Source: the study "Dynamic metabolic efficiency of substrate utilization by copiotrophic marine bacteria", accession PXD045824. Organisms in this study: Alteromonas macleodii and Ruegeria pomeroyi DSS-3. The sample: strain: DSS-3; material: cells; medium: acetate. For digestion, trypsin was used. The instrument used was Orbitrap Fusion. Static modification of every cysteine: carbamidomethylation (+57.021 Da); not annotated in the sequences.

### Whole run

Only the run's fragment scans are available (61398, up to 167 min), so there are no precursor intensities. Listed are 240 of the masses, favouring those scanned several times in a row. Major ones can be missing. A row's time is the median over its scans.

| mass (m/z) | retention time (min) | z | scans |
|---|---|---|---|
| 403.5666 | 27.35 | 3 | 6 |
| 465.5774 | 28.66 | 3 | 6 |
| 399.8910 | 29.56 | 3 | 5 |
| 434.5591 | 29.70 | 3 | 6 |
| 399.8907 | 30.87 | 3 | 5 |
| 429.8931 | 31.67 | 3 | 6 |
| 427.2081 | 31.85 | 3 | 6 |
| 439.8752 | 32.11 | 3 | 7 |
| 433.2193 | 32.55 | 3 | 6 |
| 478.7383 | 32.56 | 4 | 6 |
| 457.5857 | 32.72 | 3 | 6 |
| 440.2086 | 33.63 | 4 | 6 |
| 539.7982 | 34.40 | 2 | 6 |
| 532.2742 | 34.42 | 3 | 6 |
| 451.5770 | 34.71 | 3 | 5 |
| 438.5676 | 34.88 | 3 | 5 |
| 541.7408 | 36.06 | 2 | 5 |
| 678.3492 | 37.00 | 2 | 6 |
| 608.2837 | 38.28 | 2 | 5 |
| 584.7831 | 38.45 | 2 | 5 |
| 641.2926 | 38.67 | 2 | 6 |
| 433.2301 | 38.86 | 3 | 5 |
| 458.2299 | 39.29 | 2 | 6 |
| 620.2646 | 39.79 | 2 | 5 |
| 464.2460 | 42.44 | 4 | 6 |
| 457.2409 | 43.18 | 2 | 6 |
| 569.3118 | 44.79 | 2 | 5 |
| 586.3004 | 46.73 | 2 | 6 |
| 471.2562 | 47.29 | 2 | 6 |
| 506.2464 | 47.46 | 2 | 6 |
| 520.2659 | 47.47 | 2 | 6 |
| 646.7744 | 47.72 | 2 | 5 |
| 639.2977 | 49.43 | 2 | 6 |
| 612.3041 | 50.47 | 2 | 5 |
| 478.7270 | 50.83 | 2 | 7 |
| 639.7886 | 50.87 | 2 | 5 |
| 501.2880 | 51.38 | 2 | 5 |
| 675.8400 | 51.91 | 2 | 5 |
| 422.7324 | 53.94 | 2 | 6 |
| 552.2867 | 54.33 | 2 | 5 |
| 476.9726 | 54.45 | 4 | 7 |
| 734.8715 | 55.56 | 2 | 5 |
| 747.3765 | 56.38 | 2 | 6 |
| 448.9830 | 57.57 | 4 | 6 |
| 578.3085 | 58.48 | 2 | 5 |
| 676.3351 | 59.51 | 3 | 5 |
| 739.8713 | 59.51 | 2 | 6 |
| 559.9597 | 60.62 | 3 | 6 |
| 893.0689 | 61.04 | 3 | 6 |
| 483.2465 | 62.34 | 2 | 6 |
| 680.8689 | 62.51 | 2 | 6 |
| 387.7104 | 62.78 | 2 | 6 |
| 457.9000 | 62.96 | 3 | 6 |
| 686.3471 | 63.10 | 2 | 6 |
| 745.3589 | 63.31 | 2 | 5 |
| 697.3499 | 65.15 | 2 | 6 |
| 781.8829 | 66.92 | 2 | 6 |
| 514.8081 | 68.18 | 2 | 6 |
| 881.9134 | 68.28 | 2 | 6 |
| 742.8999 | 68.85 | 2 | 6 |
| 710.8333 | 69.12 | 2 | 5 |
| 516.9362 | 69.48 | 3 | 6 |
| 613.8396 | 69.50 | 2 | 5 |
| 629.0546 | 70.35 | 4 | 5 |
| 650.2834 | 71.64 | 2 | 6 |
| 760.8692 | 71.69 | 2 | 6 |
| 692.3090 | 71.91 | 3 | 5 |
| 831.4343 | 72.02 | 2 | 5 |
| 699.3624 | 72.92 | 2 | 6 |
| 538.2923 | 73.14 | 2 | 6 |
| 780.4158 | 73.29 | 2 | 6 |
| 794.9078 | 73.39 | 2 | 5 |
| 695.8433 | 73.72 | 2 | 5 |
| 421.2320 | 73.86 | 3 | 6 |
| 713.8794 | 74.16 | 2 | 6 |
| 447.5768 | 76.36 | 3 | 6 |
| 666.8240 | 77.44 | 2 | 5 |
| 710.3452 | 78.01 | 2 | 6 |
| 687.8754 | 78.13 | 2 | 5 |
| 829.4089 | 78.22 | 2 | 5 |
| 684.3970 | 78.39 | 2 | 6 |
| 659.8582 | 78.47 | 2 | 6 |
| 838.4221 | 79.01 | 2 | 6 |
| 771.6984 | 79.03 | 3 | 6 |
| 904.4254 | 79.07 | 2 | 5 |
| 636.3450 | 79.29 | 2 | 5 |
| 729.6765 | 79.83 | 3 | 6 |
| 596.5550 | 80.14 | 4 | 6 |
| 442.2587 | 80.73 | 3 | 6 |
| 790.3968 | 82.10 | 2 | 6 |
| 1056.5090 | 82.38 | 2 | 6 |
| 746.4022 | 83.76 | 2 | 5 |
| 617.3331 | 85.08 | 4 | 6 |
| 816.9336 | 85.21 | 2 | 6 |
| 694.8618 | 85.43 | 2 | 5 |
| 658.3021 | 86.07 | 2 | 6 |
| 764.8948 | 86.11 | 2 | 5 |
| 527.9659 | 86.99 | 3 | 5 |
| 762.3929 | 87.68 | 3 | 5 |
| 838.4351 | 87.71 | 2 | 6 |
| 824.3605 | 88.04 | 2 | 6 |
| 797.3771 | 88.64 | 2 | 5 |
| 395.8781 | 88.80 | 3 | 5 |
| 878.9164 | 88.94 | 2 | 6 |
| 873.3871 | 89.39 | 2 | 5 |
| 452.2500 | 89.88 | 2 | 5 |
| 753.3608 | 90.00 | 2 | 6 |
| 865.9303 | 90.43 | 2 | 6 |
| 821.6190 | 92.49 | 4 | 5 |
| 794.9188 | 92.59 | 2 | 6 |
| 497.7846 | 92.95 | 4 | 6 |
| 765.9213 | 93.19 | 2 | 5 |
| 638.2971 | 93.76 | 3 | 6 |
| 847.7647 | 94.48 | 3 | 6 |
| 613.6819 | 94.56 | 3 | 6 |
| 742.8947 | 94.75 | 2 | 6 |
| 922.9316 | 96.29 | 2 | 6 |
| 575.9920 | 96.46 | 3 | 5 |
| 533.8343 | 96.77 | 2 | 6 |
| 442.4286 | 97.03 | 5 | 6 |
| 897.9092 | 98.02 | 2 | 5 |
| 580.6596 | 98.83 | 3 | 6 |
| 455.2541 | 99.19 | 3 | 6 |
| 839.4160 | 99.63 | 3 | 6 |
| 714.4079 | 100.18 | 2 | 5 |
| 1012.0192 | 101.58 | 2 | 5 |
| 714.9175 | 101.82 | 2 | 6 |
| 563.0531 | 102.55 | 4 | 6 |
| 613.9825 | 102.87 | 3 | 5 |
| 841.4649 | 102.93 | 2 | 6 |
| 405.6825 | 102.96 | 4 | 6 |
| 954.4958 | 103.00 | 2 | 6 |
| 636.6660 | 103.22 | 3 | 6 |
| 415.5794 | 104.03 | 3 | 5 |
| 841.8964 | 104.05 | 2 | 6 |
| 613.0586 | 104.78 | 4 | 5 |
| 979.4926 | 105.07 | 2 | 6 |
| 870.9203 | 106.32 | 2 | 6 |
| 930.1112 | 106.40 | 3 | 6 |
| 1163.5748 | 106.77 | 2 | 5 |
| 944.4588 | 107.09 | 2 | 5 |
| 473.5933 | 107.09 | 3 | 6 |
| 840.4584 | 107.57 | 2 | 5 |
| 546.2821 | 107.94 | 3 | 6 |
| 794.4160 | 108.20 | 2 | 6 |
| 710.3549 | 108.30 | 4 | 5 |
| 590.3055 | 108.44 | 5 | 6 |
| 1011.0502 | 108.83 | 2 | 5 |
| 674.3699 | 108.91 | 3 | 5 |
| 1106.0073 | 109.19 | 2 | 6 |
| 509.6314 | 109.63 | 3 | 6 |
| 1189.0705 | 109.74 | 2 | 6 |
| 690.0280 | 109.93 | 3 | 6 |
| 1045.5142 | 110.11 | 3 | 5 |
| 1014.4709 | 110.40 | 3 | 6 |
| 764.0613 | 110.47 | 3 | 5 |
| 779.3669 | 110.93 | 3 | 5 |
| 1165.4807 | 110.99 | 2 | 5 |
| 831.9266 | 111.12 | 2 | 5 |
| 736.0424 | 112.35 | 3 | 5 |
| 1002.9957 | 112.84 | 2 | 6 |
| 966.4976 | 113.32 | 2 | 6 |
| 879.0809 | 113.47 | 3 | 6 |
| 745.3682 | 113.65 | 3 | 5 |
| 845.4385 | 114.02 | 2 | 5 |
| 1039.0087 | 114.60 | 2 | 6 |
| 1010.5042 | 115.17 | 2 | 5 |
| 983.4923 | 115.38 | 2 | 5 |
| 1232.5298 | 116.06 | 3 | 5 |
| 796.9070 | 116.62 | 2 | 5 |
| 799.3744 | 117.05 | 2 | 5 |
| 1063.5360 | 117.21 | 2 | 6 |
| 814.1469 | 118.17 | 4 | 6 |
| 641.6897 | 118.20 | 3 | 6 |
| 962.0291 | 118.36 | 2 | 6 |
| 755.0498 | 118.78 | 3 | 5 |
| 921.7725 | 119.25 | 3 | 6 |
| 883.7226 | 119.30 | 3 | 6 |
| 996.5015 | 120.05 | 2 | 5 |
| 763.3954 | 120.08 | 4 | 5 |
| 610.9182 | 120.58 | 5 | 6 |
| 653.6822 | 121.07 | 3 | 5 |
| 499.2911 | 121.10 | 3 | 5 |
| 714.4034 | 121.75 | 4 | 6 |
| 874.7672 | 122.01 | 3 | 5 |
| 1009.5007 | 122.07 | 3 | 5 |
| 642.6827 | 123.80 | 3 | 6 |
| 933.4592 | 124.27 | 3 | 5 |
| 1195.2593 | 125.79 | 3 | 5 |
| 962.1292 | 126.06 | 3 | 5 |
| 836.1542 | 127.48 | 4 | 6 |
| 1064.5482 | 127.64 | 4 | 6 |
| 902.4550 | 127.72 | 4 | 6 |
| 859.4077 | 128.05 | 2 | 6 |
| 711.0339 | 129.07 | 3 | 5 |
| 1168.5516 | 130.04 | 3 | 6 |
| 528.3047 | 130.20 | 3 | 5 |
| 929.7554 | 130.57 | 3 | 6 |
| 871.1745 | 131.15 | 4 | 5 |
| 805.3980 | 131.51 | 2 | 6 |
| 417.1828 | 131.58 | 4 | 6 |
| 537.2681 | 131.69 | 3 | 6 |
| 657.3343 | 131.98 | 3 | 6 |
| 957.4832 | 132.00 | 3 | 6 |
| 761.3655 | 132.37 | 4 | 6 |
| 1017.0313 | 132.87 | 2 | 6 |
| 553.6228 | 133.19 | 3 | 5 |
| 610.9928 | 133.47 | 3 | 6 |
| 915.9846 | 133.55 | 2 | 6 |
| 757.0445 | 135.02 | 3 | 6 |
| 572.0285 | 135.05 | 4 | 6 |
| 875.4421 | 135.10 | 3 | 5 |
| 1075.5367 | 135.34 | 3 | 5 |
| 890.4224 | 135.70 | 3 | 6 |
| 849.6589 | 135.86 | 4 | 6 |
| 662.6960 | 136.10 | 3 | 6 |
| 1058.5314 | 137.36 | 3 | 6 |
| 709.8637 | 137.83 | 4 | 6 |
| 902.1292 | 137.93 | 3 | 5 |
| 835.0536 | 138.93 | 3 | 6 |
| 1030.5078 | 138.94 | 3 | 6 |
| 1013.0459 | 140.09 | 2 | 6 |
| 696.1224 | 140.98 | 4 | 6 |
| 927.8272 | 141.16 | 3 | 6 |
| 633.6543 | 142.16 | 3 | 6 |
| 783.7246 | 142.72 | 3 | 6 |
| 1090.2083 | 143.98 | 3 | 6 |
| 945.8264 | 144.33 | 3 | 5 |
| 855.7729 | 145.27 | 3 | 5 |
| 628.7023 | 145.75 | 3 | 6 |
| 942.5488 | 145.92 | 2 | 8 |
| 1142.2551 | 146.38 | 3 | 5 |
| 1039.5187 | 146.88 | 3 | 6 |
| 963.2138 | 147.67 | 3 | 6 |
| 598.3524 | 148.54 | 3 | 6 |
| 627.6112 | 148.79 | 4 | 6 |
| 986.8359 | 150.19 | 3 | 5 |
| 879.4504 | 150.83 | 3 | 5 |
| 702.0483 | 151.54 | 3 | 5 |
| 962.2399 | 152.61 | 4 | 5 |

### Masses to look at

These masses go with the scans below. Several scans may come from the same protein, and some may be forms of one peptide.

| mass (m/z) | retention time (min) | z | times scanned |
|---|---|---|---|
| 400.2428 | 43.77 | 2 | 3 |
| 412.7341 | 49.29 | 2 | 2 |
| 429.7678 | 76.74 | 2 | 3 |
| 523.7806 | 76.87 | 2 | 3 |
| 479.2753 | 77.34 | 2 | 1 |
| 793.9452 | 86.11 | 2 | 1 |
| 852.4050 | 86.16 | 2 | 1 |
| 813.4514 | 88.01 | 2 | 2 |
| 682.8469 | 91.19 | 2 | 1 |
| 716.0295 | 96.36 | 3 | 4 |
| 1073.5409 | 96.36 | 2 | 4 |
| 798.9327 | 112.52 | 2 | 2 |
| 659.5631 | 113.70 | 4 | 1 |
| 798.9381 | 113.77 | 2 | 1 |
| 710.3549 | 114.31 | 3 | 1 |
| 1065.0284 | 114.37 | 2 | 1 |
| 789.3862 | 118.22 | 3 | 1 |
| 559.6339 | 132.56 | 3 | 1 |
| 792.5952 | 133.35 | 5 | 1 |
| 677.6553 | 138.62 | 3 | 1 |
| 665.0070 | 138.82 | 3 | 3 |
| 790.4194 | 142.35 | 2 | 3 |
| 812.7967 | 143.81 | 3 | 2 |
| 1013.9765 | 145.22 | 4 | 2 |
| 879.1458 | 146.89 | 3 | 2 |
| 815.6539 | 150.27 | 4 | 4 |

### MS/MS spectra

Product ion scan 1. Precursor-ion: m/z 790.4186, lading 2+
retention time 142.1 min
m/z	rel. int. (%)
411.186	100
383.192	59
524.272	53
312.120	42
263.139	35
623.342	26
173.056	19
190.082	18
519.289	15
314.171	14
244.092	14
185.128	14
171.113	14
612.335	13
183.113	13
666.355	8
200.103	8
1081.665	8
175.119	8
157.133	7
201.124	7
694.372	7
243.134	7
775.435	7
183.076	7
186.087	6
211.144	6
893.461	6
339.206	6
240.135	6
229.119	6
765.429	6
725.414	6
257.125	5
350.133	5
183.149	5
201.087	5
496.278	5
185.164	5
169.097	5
Possible identities:
  (-17.03)-QAEVIVAQAELIAANG	0.99
From: L-malyl-CoA/beta-methylmalyl-CoA lyase (mclA, Q5LMF5)
Peak assignments: 411.186 [b4] | 383.192 [a4] | 524.272 [b5] | 312.120 [b3] | 623.342 [b6] | 173.056 [y2-NH3] | 190.082 [y2] | 314.171 [int AEL] | 244.092 [y3-NH3] | 185.128 [int IA] | 171.113 [int VA] | 200.103 [int AQ] | 157.133 [int IA-CO] | 201.124 [int EV-CO] | 694.372 [b7] | 243.134 [int EL] | 183.076 [b2] | 186.087 [int AN] | 893.461 [b9] | 229.119 [int EV] | 257.125 [int AAN] | 201.087 [int AE] | 496.278 [a5]

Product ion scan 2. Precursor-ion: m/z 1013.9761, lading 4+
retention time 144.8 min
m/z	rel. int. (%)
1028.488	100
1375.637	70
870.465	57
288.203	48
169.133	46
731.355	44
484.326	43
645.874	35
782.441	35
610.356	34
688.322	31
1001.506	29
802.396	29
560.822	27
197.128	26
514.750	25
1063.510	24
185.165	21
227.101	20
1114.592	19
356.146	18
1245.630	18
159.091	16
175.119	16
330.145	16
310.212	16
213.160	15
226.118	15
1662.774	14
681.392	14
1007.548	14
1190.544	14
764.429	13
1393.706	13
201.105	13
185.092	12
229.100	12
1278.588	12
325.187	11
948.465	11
Possible identities: no reliable match

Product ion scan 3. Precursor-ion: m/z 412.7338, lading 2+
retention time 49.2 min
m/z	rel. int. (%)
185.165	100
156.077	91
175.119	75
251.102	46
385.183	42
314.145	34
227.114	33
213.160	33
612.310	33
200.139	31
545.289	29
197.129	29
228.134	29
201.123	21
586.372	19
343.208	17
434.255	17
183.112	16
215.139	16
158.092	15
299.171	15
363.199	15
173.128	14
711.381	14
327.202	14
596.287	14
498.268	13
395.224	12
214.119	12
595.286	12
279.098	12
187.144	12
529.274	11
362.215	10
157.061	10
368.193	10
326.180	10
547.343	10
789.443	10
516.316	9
Possible identities:
  IVNIASAH	0.99
From: D-beta-hydroxybutyrate dehydrogenase (bdh-1, Q5LRR0)
Peak assignments: 185.165 [a2] | 156.077 [y1] | 385.183 [y4] | 314.145 [y3] | 227.114 [y2] | 213.160 [b2] | 612.310 [y6] | 200.139 [int NI-CO] | 228.134 [int NI] | 299.171 [int NIA] | 711.381 [y7] | 327.202 [b3] | 498.268 [y5] | 214.119 [int VN] | 595.286 [y6-NH3]

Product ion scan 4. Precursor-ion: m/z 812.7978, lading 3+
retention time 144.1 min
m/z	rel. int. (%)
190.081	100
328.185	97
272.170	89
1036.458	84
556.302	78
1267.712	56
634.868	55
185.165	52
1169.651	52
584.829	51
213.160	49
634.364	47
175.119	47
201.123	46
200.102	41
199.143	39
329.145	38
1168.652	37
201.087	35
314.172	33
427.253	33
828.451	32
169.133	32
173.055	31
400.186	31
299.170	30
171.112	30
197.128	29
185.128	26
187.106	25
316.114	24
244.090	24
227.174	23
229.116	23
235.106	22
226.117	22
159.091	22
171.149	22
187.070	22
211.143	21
Compared with scan 1, the neutral mass is about 856.55 Da heavier. Recurring here: that scan's y2. Moved by the same mass: that scan's b3 to 1168.652 (b11 here), b4 to 1267.712 (b12 here).
Possible identities:
  LVDIASIKQAEVIVAQAELIAANG	0.60
  other	0.40
From: L-malyl-CoA/beta-methylmalyl-CoA lyase (mclA, Q5LMF5), if the peptide is right
Peak assignments: 190.081 [y2] | 328.185 [b3] | 1267.712 [b12] | 634.868 [b12^2+ 13C] | 185.165 [a2] | 1169.651 [y12] | 584.829 [b11^2+] | 213.160 [b2] | 634.364 [b12^2+] | 329.145 [int QAE] | 1168.652 [b11] | 314.172 [int AEL] | 427.253 [int AELI] | 173.055 [y2-NH3] | 299.170 [int VAQ] | 244.090 [y3-NH3]

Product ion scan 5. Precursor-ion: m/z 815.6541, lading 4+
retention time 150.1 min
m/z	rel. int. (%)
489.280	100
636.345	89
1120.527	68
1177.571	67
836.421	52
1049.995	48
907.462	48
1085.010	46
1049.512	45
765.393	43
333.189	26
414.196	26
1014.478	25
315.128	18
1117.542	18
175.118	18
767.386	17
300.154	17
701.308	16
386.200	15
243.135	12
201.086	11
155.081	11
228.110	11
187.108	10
Possible identities:
  AGADVVLNSFTDRDEDHALAAALAAEFGVSAR	0.90
From: D-beta-hydroxybutyrate dehydrogenase (bdh-1, Q5LRR0)
Peak assignments: 489.280 [y5] | 636.345 [y6] | 1120.527 [b22^2+] | 836.421 [y8] | 907.462 [y9] | 1085.010 [b21^2+] | 1049.512 [b20^2+] | 765.393 [y7] | 333.189 [y3] | 414.196 [b5] | 315.128 [b4] | 175.118 [y1] | 386.200 [a5] | 201.086 [int AE] | 187.108 [int VS]

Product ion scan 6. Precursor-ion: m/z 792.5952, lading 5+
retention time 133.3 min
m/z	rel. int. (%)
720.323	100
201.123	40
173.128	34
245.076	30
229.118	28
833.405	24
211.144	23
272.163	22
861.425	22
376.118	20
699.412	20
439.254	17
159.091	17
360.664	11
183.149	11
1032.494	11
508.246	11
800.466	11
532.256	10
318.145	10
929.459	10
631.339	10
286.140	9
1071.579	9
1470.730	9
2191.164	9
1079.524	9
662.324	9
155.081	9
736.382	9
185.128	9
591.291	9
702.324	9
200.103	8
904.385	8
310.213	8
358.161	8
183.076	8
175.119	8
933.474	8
Possible identities:
  TVALETAQDPITCNAICPGYVLTPLVEAQIPDTMEK	0.60
  other	0.40
From: D-beta-hydroxybutyrate dehydrogenase (bdh-1, Q5LRR0), if the peptide is right
Peak assignments: 720.323 [y6] | 201.123 [b2] | 173.128 [a2] | 229.118 [int VE] | 833.405 [y7] | 211.144 [int PI] | 272.163 [b3] | 439.254 [int PLVE] | 360.664 [y6^2+] | 183.149 [int PI-CO] | 1032.494 [y9] | 508.246 [y4] | 318.145 [int PGY] | 929.459 [b9] | 1470.730 [y13] | 155.081 [int PG] | 185.128 [int AL] | 702.324 [y6-H2O] | 200.103 [int AQ] | 310.213 [int PLV]

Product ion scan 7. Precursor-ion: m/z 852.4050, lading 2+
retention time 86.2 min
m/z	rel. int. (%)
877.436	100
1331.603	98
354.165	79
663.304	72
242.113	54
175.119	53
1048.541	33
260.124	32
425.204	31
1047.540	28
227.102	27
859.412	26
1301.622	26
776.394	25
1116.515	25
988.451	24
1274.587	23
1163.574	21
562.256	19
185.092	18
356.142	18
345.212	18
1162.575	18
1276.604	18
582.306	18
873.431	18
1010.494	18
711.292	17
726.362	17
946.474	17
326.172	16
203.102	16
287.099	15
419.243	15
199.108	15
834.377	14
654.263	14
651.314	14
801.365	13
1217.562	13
Possible identities:
  TTGIGGTQENYYMLR	0.99
From: L-malyl-CoA/beta-methylmalyl-CoA lyase (mclA, Q5LMF5)
Peak assignments: 1331.603 [y11] | 242.113 [b3-H2O] | 175.119 [y1] | 260.124 [b3] | 859.412 [y6] | 1116.515 [y8] | 988.451 [y7] | 1274.587 [y10] | 185.092 [b2-H2O] | 582.306 [y4] | 203.102 [b2] | 419.243 [y3] | 1217.562 [y9]

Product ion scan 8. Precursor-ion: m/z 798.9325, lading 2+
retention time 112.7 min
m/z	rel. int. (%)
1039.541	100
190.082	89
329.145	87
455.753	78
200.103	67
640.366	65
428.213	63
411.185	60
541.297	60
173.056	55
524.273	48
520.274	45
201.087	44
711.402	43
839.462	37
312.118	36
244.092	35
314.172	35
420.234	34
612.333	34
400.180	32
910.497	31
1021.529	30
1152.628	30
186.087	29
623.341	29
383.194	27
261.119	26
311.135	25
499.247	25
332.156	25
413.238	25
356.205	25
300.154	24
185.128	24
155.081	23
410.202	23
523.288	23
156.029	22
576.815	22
Compared with scan 1, the neutral mass is about 17.03 Da heavier. Recurring here: scan 1's y2. Moved by the same mass: scan 1's b2 to 200.103, b3 to 329.145, b4 to 428.213, b5 to 541.297, b6 to 640.366.
Possible identities:
  QAEVIVAQAELIAANG	0.99
From: L-malyl-CoA/beta-methylmalyl-CoA lyase (mclA, Q5LMF5)
Peak assignments: 1039.541 [b10] | 190.082 [y2] | 329.145 [b3] | 200.103 [b2] | 640.366 [b6] | 428.213 [b4] | 411.185 [b4-NH3] | 541.297 [b5] | 173.056 [y2-NH3] | 524.273 [b5-NH3] | 201.087 [int AE] | 711.402 [b7] | 839.462 [b8] | 312.118 [b3-NH3] | 244.092 [y3-NH3] | 314.172 [int AEL] | 400.180 [int AQAE] | 910.497 [b9] | 1021.529 [b10-H2O] | 1152.628 [b11] | 186.087 [int AN] | 623.341 [b6-NH3] | 261.119 [y3] | 311.135 [b3-H2O] | 332.156 [y4] | 413.238 [int AEVI] | 300.154 [int AEV] | 185.128 [int IA] | 410.202 [b4-H2O] | 523.288 [b5-H2O]

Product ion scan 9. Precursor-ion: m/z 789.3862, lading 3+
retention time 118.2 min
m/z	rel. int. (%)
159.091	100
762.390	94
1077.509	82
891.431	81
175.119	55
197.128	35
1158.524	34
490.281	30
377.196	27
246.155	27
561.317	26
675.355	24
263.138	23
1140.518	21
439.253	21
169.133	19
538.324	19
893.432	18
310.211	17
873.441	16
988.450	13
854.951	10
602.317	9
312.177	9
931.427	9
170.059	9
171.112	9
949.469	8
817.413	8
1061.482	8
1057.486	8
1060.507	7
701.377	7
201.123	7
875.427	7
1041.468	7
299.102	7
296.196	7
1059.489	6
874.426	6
Possible identities:
  VPVLEYDDGSTLWESNAIMAR	0.90
From: Glutathione S-transferase family protein (SPO2902, Q5LPE6)
Peak assignments: 159.091 [imm(W)] | 762.390 [y7] | 1077.509 [y9] | 891.431 [y8] | 175.119 [y1] | 197.128 [b2] | 1158.524 [b11-H2O] | 490.281 [y4] | 377.196 [y3] | 246.155 [y2] | 561.317 [y5] | 675.355 [y6] | 439.253 [int PVLE] | 169.133 [a2] | 538.324 [b5] | 310.211 [int PVL] | 988.450 [b9] | 602.317 [int PVLEY] | 931.427 [b8] | 1057.486 [b10-H2O] | 701.377 [b6] | 296.196 [b3] | 1059.489 [y9-H2O]

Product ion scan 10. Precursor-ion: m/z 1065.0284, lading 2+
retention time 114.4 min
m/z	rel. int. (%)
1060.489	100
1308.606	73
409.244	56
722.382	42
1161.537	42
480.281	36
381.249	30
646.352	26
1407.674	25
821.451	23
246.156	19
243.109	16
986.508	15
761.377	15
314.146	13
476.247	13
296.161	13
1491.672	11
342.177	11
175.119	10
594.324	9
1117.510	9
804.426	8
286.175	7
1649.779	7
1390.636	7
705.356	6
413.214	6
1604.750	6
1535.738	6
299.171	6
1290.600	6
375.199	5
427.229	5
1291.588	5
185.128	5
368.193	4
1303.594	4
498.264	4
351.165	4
Possible identities:
  (-17.03)-QIALANQVFTPSDDAVTEAR	0.99
From: L-malyl-CoA/beta-methylmalyl-CoA lyase (mclA, Q5LMF5)
Peak assignments: 1060.489 [y10] | 1308.606 [y12] | 409.244 [b4] | 722.382 [b7] | 1161.537 [y11] | 480.281 [b5] | 381.249 [a4] | 646.352 [y6] | 1407.674 [y13] | 821.451 [b8] | 246.156 [y2] | 243.109 [int NQ] | 761.377 [y7] | 314.146 [int ANQ] | 476.247 [y4] | 296.161 [b3] | 342.177 [int NQV] | 175.119 [y1] | 594.324 [b6] | 804.426 [b8-NH3] | 1649.779 [y15] | 1390.636 [y13-NH3] | 705.356 [b7-NH3] | 413.214 [int ANQV] | 1535.738 [y14] | 299.171 [int LAN] | 1290.600 [y12-H2O] | 375.199 [y3] | 427.229 [int LANQ] | 1291.588 [y12-NH3] | 185.128 [int IA]

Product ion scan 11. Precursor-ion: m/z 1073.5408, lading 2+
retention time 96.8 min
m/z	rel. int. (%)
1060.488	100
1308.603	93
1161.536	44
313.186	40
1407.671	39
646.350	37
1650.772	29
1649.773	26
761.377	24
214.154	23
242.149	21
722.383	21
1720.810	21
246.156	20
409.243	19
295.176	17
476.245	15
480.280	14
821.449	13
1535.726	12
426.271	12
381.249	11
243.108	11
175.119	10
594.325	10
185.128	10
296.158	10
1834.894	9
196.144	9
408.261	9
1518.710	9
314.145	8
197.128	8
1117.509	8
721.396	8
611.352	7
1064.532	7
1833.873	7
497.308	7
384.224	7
Compared with scan 10, this peptide measures about 17.02 Da heavier. Recurring here: that scan's y6, y7, y10, y11, y12, y13, y14 and y15. Moved by the same mass: scan 10's b3 to 313.186, b4 to 426.271, b5 to 497.308, b6 to 611.352.
Possible identities:
  QIALANQVFTPSDDAVTEAR	0.99
From: L-malyl-CoA/beta-methylmalyl-CoA lyase (mclA, Q5LMF5)
Peak assignments: 1060.488 [y10] | 1308.603 [y12] | 1161.536 [y11] | 313.186 [b3] | 1407.671 [y13] | 646.350 [y6] | 1650.772 [y15 13C] | 1649.773 [y15] | 761.377 [y7] | 214.154 [a2] | 242.149 [b2] | 722.383 [b7-NH3] | 1720.810 [y16] | 246.156 [y2] | 409.243 [b4-NH3] | 295.176 [b3-H2O] | 476.245 [y4] | 480.280 [b5-NH3] | 821.449 [b8-NH3] | 1535.726 [y14] | 426.271 [b4] | 243.108 [int NQ] | 175.119 [y1] | 594.325 [b6-NH3] | 185.128 [int IA] | 296.158 [b3-NH3] | 408.261 [b4-H2O] | 1518.710 [y14-NH3] | 314.145 [int ANQ] | 721.396 [b7-H2O] | 611.352 [b6] | 1064.532 [prec-H2O^2+] | 497.308 [b5]

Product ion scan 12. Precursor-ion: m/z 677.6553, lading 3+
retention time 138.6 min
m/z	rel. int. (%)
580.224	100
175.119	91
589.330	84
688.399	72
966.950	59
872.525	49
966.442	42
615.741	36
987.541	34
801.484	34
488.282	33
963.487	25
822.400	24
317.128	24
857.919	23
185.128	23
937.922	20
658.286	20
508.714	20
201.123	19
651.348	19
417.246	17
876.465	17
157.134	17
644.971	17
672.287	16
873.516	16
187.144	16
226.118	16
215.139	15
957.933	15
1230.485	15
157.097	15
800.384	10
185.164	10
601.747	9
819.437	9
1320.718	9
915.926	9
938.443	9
Possible identities:
  VGCAADVYAVDALVTAIER plus a calcium ion in place of two protons (+37.947 Da), site not determined	0.90
From: L-malyl-CoA/beta-methylmalyl-CoA lyase (mclA, Q5LMF5)
Peak assignments: 175.119 [y1] | 589.330 [y5] | 688.399 [y6] | 966.950 [y18^2+ 13C] | 872.525 [y8] | 966.442 [y18^2+] | 987.541 [y9] | 801.484 [y7] | 488.282 [y4] | 822.400 [y15^2+] | 317.128 [b3] | 857.919 [y16^2+] | 185.128 [int AL] | 201.123 [int VT] | 417.246 [y3] | 157.134 [int AL-CO] | 957.933 [y18-NH3^2+] | 1230.485 [b12] | 157.097 [b2] | 1320.718 [y12]

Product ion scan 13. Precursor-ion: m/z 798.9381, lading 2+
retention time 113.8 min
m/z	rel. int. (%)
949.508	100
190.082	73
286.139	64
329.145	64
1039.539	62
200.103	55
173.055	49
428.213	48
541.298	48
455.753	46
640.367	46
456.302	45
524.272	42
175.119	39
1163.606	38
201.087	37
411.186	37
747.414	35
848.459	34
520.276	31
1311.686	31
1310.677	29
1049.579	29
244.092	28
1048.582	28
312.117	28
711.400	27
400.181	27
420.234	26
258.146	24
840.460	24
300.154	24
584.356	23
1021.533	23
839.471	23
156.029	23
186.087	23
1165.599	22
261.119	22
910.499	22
The same precursor as scan 8. Recurring here: that scan's b4, b5, b6, b7, b9, b10, y2 and y3.
Possible identities:
  QAEVIVAQAELIAANG	0.90
From: L-malyl-CoA/beta-methylmalyl-CoA lyase (mclA, Q5LMF5)
Peak assignments: 190.082 [y2] | 329.145 [b3] | 1039.539 [b10] | 200.103 [b2] | 173.055 [y2-NH3] | 428.213 [b4] | 541.298 [b5] | 640.367 [b6] | 524.272 [b5-NH3] | 201.087 [int AE] | 411.186 [b4-NH3] | 244.092 [y3-NH3] | 312.117 [b3-NH3] | 711.400 [b7] | 400.181 [int AQAE] | 300.154 [int AEV] | 1021.533 [b10-H2O] | 186.087 [int AN] | 261.119 [y3] | 910.499 [b9]
Likely co-fragmented peptide: DGIFDVTTYQPLAR [z=2] - 175.119 [y1] | 286.139 [b3] | 747.414 [y6] | 848.459 [y7] | 949.508 [y8] | 1048.582 [y9] | 1163.606 [y10] | 1310.677 [y11]

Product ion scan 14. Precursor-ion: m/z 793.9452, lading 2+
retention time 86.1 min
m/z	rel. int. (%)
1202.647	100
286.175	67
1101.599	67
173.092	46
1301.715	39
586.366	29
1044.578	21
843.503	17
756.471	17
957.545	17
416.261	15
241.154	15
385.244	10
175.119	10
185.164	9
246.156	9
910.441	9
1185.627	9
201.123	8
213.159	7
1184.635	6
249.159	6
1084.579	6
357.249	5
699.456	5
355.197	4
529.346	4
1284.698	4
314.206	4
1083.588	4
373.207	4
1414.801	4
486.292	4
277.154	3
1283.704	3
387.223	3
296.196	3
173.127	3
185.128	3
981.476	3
Possible identities:
  TAIVTGSNSGIGLGIAR	0.99
From: D-beta-hydroxybutyrate dehydrogenase (bdh-1, Q5LRR0)
Peak assignments: 1202.647 [y13] | 286.175 [b3] | 1101.599 [y12] | 173.092 [b2] | 1301.715 [y14] | 586.366 [y6] | 1044.578 [y11] | 843.503 [y9] | 756.471 [y8] | 957.545 [y10] | 416.261 [y4] | 385.244 [b4] | 175.119 [y1] | 185.164 [int IV-CO] | 246.156 [y2] | 1185.627 [y13-NH3] | 201.123 [int VT] | 213.159 [int IV] | 1184.635 [y13-H2O] | 1084.579 [y12-NH3] | 357.249 [a4] | 699.456 [y7] | 529.346 [y5] | 1284.698 [y14-NH3] | 314.206 [int IVT] | 1083.588 [y12-H2O] | 1414.801 [y15] | 486.292 [b5] | 1283.704 [y14-H2O] | 296.196 [int IVT-H2O] | 173.127 [int VT-CO] | 185.128 [int AI]

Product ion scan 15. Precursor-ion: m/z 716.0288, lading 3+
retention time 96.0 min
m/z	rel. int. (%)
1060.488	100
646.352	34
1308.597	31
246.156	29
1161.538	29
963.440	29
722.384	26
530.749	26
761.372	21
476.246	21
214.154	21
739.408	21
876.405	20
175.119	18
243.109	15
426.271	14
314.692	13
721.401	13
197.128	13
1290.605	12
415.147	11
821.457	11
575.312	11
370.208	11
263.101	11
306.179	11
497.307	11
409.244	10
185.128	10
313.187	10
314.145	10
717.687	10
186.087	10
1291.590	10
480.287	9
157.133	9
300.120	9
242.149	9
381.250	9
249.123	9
The same neutral mass as scan 11, at another charge. Recurring here: scan 11's y1, y2, y4, y6, y7, y10, y11 and y12.
Possible identities:
  QIALANQVFTPSDDAVTEAR	0.99
From: L-malyl-CoA/beta-methylmalyl-CoA lyase (mclA, Q5LMF5)
Peak assignments: 1060.488 [y10] | 646.352 [y6] | 1308.597 [y12] | 246.156 [y2] | 1161.538 [y11] | 963.440 [y9] | 722.384 [b7-NH3] | 530.749 [y10^2+] | 761.372 [y7] | 476.246 [y4] | 214.154 [a2] | 739.408 [b7] | 876.405 [y8] | 175.119 [y1] | 243.109 [int NQ] | 426.271 [b4] | 721.401 [b7-H2O] | 1290.605 [y12-H2O] | 415.147 [int PSDD] | 821.457 [b8-NH3] | 575.312 [y5] | 370.208 [int ALAN] | 497.307 [b5] | 409.244 [b4-NH3] | 185.128 [int IA] | 313.187 [b3] | 314.145 [int ANQ] | 186.087 [int AN] | 157.133 [int IA-CO] | 300.120 [int PSD] | 242.149 [b2] | 249.123 [int FT]

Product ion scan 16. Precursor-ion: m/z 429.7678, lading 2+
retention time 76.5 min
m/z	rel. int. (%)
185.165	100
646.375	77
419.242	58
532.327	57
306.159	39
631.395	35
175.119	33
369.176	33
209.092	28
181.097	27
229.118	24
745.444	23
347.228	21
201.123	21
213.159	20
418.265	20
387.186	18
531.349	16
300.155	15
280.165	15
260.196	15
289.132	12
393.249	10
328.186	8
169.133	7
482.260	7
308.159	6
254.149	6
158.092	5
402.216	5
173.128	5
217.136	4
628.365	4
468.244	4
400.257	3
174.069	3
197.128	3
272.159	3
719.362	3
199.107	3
Possible identities:
  LVDIASIK	0.99
From: L-malyl-CoA/beta-methylmalyl-CoA lyase (mclA, Q5LMF5)
Peak assignments: 185.165 [a2] | 646.375 [y6] | 229.118 [int DI] | 745.444 [y7] | 347.228 [y3] | 201.123 [y4-NH3^2+] | 213.159 [b2] | 418.265 [y4] | 387.186 [int DIAS] | 531.349 [y5] | 300.155 [int DIA] | 260.196 [y2] | 328.186 [b3] | 254.149 [int IAS-H2O] | 628.365 [y6-H2O] | 400.257 [y4-H2O] | 272.159 [int IAS]

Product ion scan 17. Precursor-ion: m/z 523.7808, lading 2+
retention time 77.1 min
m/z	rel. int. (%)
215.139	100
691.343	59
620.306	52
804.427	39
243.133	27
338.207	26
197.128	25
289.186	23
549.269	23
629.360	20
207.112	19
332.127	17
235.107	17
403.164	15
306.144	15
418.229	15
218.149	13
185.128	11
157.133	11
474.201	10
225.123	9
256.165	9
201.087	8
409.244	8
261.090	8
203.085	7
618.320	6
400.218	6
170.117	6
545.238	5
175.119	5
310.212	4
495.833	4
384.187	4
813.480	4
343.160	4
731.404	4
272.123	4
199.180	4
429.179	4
Possible identities:
  EILAAMEAAK	0.99
From: L-malyl-CoA/beta-methylmalyl-CoA lyase (mclA, Q5LMF5)
Peak assignments: 215.139 [a2] | 691.343 [y7] | 620.306 [y6] | 804.427 [y8] | 243.133 [b2] | 338.207 [b3-H2O] | 289.186 [y3] | 549.269 [y5] | 332.127 [int AME] | 403.164 [int AAME] | 418.229 [y4] | 218.149 [y2] | 185.128 [int LA] | 157.133 [int LA-CO] | 225.123 [b2-H2O] | 256.165 [int LAA] | 201.087 [int EA] | 409.244 [b4-H2O] | 261.090 [int ME] | 203.085 [int AM] | 400.218 [y4-H2O] | 272.123 [int EAA]

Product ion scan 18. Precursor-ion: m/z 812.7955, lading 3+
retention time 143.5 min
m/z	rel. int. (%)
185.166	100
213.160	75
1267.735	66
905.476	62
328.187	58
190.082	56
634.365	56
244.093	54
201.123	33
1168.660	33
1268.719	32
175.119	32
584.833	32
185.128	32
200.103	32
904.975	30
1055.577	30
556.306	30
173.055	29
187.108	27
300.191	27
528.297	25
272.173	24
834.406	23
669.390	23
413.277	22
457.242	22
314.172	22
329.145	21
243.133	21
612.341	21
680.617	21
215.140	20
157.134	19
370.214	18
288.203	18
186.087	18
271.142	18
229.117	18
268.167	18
Compared with scan 13, the neutral mass is about 839.50 Da heavier. The peaks in common include that scan's y2. Shifted by that mass: that scan's b3 to 1168.660 (b11 here), b4 to 1267.735 (b12 here).
Possible identities:
  LVDIASIKQAEVIVAQAELIAANG	0.60
  other	0.40
From: L-malyl-CoA/beta-methylmalyl-CoA lyase (mclA, Q5LMF5), if the peptide is right
Peak assignments: 185.166 [a2] | 213.160 [b2] | 1267.735 [b12] | 328.187 [b3] | 190.082 [y2] | 634.365 [b12^2+] | 244.093 [y3-NH3] | 201.123 [int SI] | 1168.660 [b11] | 1268.719 [y13] | 584.833 [b11^2+] | 185.128 [int IA] | 200.103 [int QA] | 173.055 [y2-NH3] | 300.191 [a3] | 457.242 [int KQAE] | 314.172 [int AEL] | 329.145 [int QAE] | 243.133 [int EL] | 215.140 [int EL-CO] | 157.134 [int IA-CO] | 186.087 [int AN] | 271.142 [int AQA] | 229.117 [int DI]

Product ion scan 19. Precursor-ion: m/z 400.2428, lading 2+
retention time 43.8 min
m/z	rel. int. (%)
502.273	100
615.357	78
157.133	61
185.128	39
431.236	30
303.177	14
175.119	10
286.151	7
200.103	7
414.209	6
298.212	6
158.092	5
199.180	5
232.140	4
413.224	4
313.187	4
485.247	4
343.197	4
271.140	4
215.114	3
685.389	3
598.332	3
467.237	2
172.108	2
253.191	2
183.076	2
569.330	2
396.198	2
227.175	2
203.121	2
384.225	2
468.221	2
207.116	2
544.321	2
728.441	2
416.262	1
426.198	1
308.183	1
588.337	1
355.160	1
Possible identities:
  ALIAQAGR	0.99
From: D-beta-hydroxybutyrate dehydrogenase (bdh-1, Q5LRR0)
Peak assignments: 502.273 [y5] | 615.357 [y6] | 157.133 [a2] | 185.128 [b2] | 431.236 [y4] | 303.177 [y3] | 175.119 [y1] | 286.151 [y3-NH3] | 200.103 [int AQ] | 414.209 [y4-NH3] | 298.212 [b3] | 158.092 [y1-NH3] | 199.180 [int LI-CO] | 232.140 [y2] | 413.224 [y4-H2O] | 313.187 [int IAQ] | 485.247 [y5-NH3] | 271.140 [int AQA] | 215.114 [y2-NH3] | 598.332 [y6-NH3] | 172.108 [int AQ-CO] | 227.175 [int LI] | 384.225 [int IAQA] | 728.441 [y7] | 308.183 [y6^2+]

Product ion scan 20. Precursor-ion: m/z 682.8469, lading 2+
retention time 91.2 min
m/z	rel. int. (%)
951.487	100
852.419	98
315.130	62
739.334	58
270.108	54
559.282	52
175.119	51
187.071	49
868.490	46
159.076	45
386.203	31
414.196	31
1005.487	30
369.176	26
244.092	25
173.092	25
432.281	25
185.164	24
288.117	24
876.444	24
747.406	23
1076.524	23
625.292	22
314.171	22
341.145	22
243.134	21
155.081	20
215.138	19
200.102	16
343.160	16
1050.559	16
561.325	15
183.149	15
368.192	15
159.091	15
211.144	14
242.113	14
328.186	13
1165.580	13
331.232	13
Relative to scan 5, the neutral mass is about 1894.91 Da lighter. The peaks in common include scan 5's b4, b5 and y1.
Possible identities:
  AGADVVLNSFTDR	0.90
From: D-beta-hydroxybutyrate dehydrogenase (bdh-1, Q5LRR0)
Peak assignments: 951.487 [y8] | 852.419 [y7] | 315.130 [b4] | 739.334 [y6] | 175.119 [y1] | 386.203 [a5] | 414.196 [b5] | 244.092 [int GAD] | 625.292 [y5] | 314.171 [int DVV] | 200.102 [b3] | 343.160 [int GADV] | 1050.559 [y9] | 1165.580 [y10]
Likely co-fragmented peptide: DATAEEWETALK [z=2] - 187.071 [b2] | 288.117 [b3] | 331.232 [y3] | 432.281 [y4] | 561.325 [y5] | 747.406 [y6] | 876.444 [y7] | 1005.487 [y8] | 1076.524 [y9]

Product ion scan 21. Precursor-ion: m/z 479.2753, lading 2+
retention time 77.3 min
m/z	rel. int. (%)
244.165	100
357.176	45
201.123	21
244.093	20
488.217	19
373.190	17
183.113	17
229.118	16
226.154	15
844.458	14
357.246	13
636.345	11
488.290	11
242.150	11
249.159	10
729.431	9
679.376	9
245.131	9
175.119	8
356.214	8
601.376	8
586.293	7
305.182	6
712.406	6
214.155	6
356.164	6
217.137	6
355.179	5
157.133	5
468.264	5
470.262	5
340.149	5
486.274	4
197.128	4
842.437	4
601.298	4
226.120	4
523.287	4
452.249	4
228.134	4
Possible identities:
  LDQIMIPK	0.99
From: L-malyl-CoA/beta-methylmalyl-CoA lyase (mclA, Q5LMF5)
Peak assignments: 244.165 [y2] | 357.176 [b3] | 201.123 [a2] | 244.093 [int DQ] | 488.217 [int DQIM] | 373.190 [int QIM] | 229.118 [b2] | 226.154 [y2-H2O] | 844.458 [y7] | 357.246 [y3] | 488.290 [y4] | 242.150 [int QI] | 729.431 [y6] | 245.131 [int IM] | 601.376 [y5] | 712.406 [y6-NH3] | 214.155 [int QI-CO] | 217.137 [int IM-CO] | 470.262 [b4] | 340.149 [b3-NH3] | 486.274 [int QIMI] | 601.298 [b5] | 452.249 [b4-H2O]
Likely co-fragmented peptide: IYGVAFTGK [z=2] - 305.182 [y3] | 523.287 [y5] | 679.376 [y7] | 842.437 [y8]

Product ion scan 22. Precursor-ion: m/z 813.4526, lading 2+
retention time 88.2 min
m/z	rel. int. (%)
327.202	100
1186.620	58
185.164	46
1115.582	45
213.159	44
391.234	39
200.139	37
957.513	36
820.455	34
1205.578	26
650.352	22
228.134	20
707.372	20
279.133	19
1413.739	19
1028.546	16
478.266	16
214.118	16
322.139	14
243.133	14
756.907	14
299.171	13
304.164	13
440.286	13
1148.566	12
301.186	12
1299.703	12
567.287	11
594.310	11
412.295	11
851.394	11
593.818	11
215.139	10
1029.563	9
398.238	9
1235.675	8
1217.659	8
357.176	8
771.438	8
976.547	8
Relative to scan 3, the neutral mass is about 801.44 Da heavier. The peaks in common include that scan's b2 and b3. Moved by the same mass: scan 3's y1 to 957.513 (y9 here), y2 to 1028.546 (y10 here), y3 to 1115.582 (y11 here), y4 to 1186.620 (y12 here), y5 to 1299.703 (y13 here).
Possible identities:
  IVNIASAHGLTASPFK	0.99
From: D-beta-hydroxybutyrate dehydrogenase (bdh-1, Q5LRR0)
Peak assignments: 327.202 [b3] | 1186.620 [y12] | 185.164 [a2] | 1115.582 [y11] | 213.159 [b2] | 391.234 [y3] | 200.139 [int NI-CO] | 957.513 [y9] | 820.455 [y8] | 650.352 [y6] | 228.134 [int NI] | 707.372 [y14^2+] | 1413.739 [y14] | 1028.546 [y10] | 478.266 [y4] | 214.118 [int VN] | 756.907 [y15^2+] | 299.171 [int NIA] | 440.286 [b4] | 1299.703 [y13] | 593.818 [y12^2+] | 215.139 [int LT] | 398.238 [int VNIA] | 1235.675 [b13] | 1217.659 [b13-H2O] | 357.176 [int TASP] | 976.547 [b10]
Likely co-fragmented peptide: SAYVGPTVSIESEMR [z=2] - 322.139 [b3] | 851.394 [y7] | 1148.566 [y10] | 1205.578 [y11]

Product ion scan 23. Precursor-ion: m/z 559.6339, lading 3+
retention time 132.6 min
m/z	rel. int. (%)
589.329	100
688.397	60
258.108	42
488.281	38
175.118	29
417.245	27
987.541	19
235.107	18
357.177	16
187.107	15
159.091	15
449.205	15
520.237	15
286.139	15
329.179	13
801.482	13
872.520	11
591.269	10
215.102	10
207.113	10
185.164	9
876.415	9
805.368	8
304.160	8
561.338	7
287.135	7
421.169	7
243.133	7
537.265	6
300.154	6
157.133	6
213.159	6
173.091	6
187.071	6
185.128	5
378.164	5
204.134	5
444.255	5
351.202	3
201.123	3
Relative to scan 12, the neutral mass is about 354.06 Da lighter. Recurring here: that scan's y1, y3, y4, y5, y6, y7, y8 and y9. Shifted by that mass: that scan's b12 to 876.415 (b9 here).
Possible identities:
  AADVYAVDALVTAIER	0.99
From: L-malyl-CoA/beta-methylmalyl-CoA lyase (mclA, Q5LMF5)
Peak assignments: 589.329 [y5] | 688.397 [y6] | 258.108 [b3] | 488.281 [y4] | 175.118 [y1] | 417.245 [y3] | 987.541 [y9] | 235.107 [int YA] | 357.177 [b4] | 187.107 [int DV-CO] | 449.205 [int ADVY] | 520.237 [b5] | 286.139 [int ADV] | 329.179 [a4] | 801.482 [y7] | 872.520 [y8] | 591.269 [b6] | 215.102 [int DV] | 207.113 [int YA-CO] | 185.164 [int LV-CO] | 876.415 [b9] | 805.368 [b8] | 304.160 [y2] | 287.135 [y2-NH3] | 243.133 [int IE] | 300.154 [int DAL] | 157.133 [int AL-CO] | 213.159 [int LV] | 173.091 [int TA] | 187.071 [int AD] | 185.128 [int AL] | 378.164 [int DVY] | 201.123 [int VT]

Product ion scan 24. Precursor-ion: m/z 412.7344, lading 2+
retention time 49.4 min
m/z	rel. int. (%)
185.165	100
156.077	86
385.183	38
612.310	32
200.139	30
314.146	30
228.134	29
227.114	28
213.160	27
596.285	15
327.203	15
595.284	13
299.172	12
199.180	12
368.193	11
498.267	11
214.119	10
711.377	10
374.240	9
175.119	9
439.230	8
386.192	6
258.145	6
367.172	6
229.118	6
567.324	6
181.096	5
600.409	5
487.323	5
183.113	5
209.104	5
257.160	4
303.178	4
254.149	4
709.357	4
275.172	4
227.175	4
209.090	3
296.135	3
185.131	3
Same precursor as scan 3 and at about the same time. The peaks in common include scan 3's b3, y1, y2, y3, y4, y5, y6 and y7.
Possible identities:
  IVNIASAH	0.99
From: D-beta-hydroxybutyrate dehydrogenase (bdh-1, Q5LRR0)
Peak assignments: 185.165 [a2] | 156.077 [y1] | 385.183 [y4] | 612.310 [y6] | 200.139 [int NI-CO] | 314.146 [y3] | 228.134 [int NI] | 227.114 [y2] | 213.160 [b2] | 327.203 [b3] | 595.284 [y6-NH3] | 299.172 [int NIA] | 498.267 [y5] | 214.119 [int VN] | 711.377 [y7] | 367.172 [y4-H2O] | 209.104 [y2-H2O] | 296.135 [y3-H2O]

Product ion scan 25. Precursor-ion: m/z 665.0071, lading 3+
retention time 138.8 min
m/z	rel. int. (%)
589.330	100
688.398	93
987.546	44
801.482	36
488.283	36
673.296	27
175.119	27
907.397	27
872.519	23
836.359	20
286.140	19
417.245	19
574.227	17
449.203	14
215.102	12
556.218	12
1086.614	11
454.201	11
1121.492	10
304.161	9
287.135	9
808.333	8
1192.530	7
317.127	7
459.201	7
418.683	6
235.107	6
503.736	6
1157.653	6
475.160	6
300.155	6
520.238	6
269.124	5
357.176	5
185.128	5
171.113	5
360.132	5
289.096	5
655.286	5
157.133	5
Against scan 12, this peptide measures about 37.94 Da lighter. Recurring here: that scan's y1, y3, y4, y5, y6, y7, y8 and y9. Shifted by that mass: scan 12's b12 to 1192.530.
Possible identities:
  VGCAADVYAVDALVTAIER	0.99
From: L-malyl-CoA/beta-methylmalyl-CoA lyase (mclA, Q5LMF5)
Peak assignments: 589.330 [y5] | 688.398 [y6] | 987.546 [y9] | 801.482 [y7] | 488.283 [y4] | 673.296 [b7] | 175.119 [y1] | 907.397 [b9] | 872.519 [y8] | 836.359 [b8] | 286.140 [int ADV] | 417.245 [y3] | 574.227 [b6] | 449.203 [int ADVY] | 215.102 [int DV] | 556.218 [b6-H2O] | 1086.614 [y10] | 1121.492 [b11] | 304.161 [y2] | 287.135 [y2-NH3] | 1192.530 [b12] | 317.127 [b3] | 459.201 [b5] | 235.107 [int YA] | 1157.653 [y11] | 300.155 [int DAL] | 357.176 [int AADV] | 185.128 [int AL] | 171.113 [int AV] | 360.132 [int GCAA] | 289.096 [int GCA] | 655.286 [b7-H2O] | 157.133 [int AL-CO]

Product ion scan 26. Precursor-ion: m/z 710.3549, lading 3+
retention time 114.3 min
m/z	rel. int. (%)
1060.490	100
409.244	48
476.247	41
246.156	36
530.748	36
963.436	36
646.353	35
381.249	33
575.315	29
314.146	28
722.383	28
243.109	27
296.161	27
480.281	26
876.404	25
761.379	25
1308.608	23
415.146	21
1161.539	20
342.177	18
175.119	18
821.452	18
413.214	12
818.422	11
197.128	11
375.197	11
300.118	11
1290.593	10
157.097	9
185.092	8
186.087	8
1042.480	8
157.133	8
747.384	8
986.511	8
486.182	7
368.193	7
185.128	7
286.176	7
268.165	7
Same neutral mass as scan 10, in a different charge state and at about the same time. Shared peaks include scan 10's y2, y3, y4, y6, y7, y10, y11 and y12.
Possible identities:
  (-17.03)-QIALANQVFTPSDDAVTEAR	0.99
From: L-malyl-CoA/beta-methylmalyl-CoA lyase (mclA, Q5LMF5)
Peak assignments: 1060.490 [y10] | 409.244 [b4] | 476.247 [y4] | 246.156 [y2] | 530.748 [y10^2+] | 963.436 [y9] | 646.353 [y6] | 381.249 [a4] | 575.315 [y5] | 314.146 [int ANQ] | 722.383 [b7] | 243.109 [int NQ] | 296.161 [b3] | 480.281 [b5] | 876.404 [y8] | 761.379 [y7] | 1308.608 [y12] | 415.146 [int PSDD] | 1161.539 [y11] | 342.177 [int NQV] | 175.119 [y1] | 821.452 [b8] | 413.214 [int ANQV] | 197.128 [a2] | 375.197 [y3] | 300.118 [int PSD] | 1290.593 [y12-H2O] | 157.097 [int PS-CO] | 185.092 [int PS] | 186.087 [int AN] | 1042.480 [y10-H2O] | 157.133 [int IA-CO] | 486.182 [int PSDDA] | 185.128 [int IA] | 268.165 [a3]

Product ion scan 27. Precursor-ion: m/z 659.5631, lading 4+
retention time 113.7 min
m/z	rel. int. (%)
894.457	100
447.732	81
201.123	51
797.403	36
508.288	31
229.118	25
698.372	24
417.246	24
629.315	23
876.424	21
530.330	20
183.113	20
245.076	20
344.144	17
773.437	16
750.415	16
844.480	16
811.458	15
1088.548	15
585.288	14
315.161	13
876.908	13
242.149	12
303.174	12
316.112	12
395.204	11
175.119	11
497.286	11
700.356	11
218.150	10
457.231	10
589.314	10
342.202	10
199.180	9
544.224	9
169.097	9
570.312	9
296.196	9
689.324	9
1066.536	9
Possible identities:
  THGVLPVDGPFGDFSDDEGYIAQAK	0.90
From: L-malyl-CoA/beta-methylmalyl-CoA lyase (mclA, Q5LMF5)
Peak assignments: 201.123 [y2-NH3] | 508.288 [b5] | 417.246 [y4] | 530.330 [y5] | 750.415 [y7] | 303.174 [b6^2+] | 395.204 [b4] | 218.150 [y2]
Likely co-fragmented peptide: DLDEAIAALEEK [z=2] - 229.118 [b2] | 344.144 [b3] | 544.224 [b5] | 773.437 [y7] | 844.480 [y8] | 1088.548 [y10]

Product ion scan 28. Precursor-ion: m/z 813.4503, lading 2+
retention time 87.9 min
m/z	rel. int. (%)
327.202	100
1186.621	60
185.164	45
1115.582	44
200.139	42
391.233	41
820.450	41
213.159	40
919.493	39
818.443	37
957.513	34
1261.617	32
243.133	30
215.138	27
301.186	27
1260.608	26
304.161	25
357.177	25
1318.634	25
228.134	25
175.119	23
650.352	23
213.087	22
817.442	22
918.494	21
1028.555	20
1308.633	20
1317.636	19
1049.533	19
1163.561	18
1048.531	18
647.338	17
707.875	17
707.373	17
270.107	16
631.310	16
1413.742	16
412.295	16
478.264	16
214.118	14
Same precursor as scan 22 and at about the same time. Shared peaks include that scan's y6, y8, y9, y10, y11, y12, y14 and y14^2+.
Possible identities:
  IVNIASAHGLTASPFK	0.99
From: D-beta-hydroxybutyrate dehydrogenase (bdh-1, Q5LRR0)
Peak assignments: 327.202 [b3] | 1186.621 [y12] | 185.164 [a2] | 1115.582 [y11] | 200.139 [int NI-CO] | 391.233 [y3] | 820.450 [y8] | 213.159 [b2] | 957.513 [y9] | 215.138 [int LT] | 357.177 [int TASP] | 228.134 [int NI] | 650.352 [y6] | 1028.555 [y10] | 707.875 [y14^2+ 13C] | 707.373 [y14^2+] | 1413.742 [y14] | 478.264 [y4] | 214.118 [int VN]

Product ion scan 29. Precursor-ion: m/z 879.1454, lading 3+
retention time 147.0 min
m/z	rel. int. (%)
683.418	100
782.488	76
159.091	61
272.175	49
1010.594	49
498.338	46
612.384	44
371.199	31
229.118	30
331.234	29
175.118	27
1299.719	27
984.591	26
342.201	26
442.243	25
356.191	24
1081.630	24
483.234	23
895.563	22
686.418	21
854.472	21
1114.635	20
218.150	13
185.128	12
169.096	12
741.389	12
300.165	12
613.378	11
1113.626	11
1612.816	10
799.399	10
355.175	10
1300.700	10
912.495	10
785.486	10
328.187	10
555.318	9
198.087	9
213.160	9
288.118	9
Possible identities:
  WIAAIEAVPAWQSVEAQVQQVLAK	0.90
From: Glutathione S-transferase family protein (SPO2902, Q5LPE6)
Peak assignments: 159.091 [imm(W)] | 272.175 [a2] | 331.234 [y3] | 1299.719 [y12] | 984.591 [y9] | 442.243 [b4] | 356.191 [int QVQ] | 483.234 [int PAWQ] | 686.418 [y6] | 854.472 [b8] | 218.150 [y2] | 300.165 [b2] | 1113.626 [y10] | 355.175 [int PAW] | 785.486 [y7] | 555.318 [b5]

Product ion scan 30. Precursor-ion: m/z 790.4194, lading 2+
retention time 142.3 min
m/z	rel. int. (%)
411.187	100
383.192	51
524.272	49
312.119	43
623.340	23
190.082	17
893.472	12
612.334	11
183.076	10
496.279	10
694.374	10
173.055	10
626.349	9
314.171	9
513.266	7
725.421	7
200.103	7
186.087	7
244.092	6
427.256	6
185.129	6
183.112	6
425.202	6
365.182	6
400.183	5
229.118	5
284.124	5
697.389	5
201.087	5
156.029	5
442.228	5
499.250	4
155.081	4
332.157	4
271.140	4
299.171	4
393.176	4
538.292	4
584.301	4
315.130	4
The same precursor as scan 1 and at about the same time. Shared peaks include that scan's b2, b3, b4, b5, b6, b7, b9 and y2.
Possible identities:
  (-17.03)-QAEVIVAQAELIAANG	0.99
From: L-malyl-CoA/beta-methylmalyl-CoA lyase (mclA, Q5LMF5)
Peak assignments: 411.187 [b4] | 383.192 [a4] | 524.272 [b5] | 312.119 [b3] | 623.340 [b6] | 190.082 [y2] | 893.472 [b9] | 183.076 [b2] | 496.279 [a5] | 694.374 [b7] | 173.055 [y2-NH3] | 314.171 [int AEL] | 200.103 [int AQ] | 186.087 [int AN] | 244.092 [y3-NH3] | 427.256 [int AELI] | 185.129 [int IA] | 400.183 [int AQAE] | 229.118 [int EV] | 284.124 [a3] | 201.087 [int AE] | 442.228 [int QAEL] | 155.081 [a2] | 332.157 [y4] | 271.140 [int AQA] | 299.171 [int VAQ] | 393.176 [b4-H2O] | 315.130 [y4-NH3]

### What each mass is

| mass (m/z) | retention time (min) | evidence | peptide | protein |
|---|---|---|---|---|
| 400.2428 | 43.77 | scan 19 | ALIAQAGR | bdh-1 |
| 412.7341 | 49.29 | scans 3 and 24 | IVNIASAH | bdh-1 |
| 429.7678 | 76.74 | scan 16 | LVDIASIK | mclA |
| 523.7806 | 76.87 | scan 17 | EILAAMEAAK | mclA |
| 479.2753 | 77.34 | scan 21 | LDQIMIPK | mclA |
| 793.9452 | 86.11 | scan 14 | TAIVTGSNSGIGLGIAR | bdh-1 |
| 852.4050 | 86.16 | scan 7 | TTGIGGTQENYYMLR | mclA |
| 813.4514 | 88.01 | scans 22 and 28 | IVNIASAHGLTASPFK | bdh-1 |
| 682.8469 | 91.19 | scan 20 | AGADVVLNSFTDR | bdh-1 |
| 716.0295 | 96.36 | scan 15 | QIALANQVFTPSDDAVTEAR | mclA |
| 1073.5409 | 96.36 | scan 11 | QIALANQVFTPSDDAVTEAR | mclA |
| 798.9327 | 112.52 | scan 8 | QAEVIVAQAELIAANG | mclA |
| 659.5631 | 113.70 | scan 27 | THGVLPVDGPFGDFSDDEGYIAQAK | mclA |
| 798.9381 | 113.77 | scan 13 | QAEVIVAQAELIAANG | mclA |
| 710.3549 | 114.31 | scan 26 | (-17.03)-QIALANQVFTPSDDAVTEAR | mclA |
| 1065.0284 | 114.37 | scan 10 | (-17.03)-QIALANQVFTPSDDAVTEAR | mclA |
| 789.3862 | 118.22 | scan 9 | VPVLEYDDGSTLWESNAIMAR | Glutathione S-transferase family protein (Q5LPE6) |
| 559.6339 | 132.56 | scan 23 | AADVYAVDALVTAIER | mclA |
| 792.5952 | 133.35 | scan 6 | TVALETAQDPITCNAICPGYVLTPLVEAQIPDTMEK (uncertain) | bdh-1, if the peptide is right |
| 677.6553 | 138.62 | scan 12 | VGCAADVYAVDALVTAIER + a calcium ion in place of two protons (+37.947 Da) (site open) | mclA |
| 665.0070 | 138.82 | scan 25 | VGCAADVYAVDALVTAIER | mclA |
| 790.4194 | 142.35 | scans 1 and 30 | (-17.03)-QAEVIVAQAELIAANG | mclA |
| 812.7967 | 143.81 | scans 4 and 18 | LVDIASIKQAEVIVAQAELIAANG (uncertain) | mclA, if the peptide is right |
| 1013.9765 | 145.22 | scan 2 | unknown | - |
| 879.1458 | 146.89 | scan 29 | WIAAIEAVPAWQSVEAQVQQVLAK | Glutathione S-transferase family protein (Q5LPE6) |
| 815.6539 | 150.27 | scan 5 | AGADVVLNSFTDRDEDHALAAALAAEFGVSAR | bdh-1 |

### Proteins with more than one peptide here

- Scans 1, 7, 8, 10, 11, 12, 13, 15, 16, 17, 21, 23, 25, 26, 27 and 30: 9 peptides of L-malyl-CoA/beta-methylmalyl-CoA lyase (mclA, Q5LMF5). These scans cover residues 100-126, 177-191, 214-238, 255-284 and 297-320 of its 320 residues. Scans 4 and 18 may belong here too.
- Scans 3, 5, 14, 19, 20, 22, 24 and 28: 6 peptides of D-beta-hydroxybutyrate dehydrogenase (bdh-1, Q5LRR0). These scans cover residues 7-23, 28-59, 73-80 and 134-149 of its 257 residues. Scan 6 may belong here too.
- Scans 9 and 29: 2 peptides of Glutathione S-transferase family protein (SPO2902, Q5LPE6). These scans cover residues 52-72 and 181-204 of its 209 residues.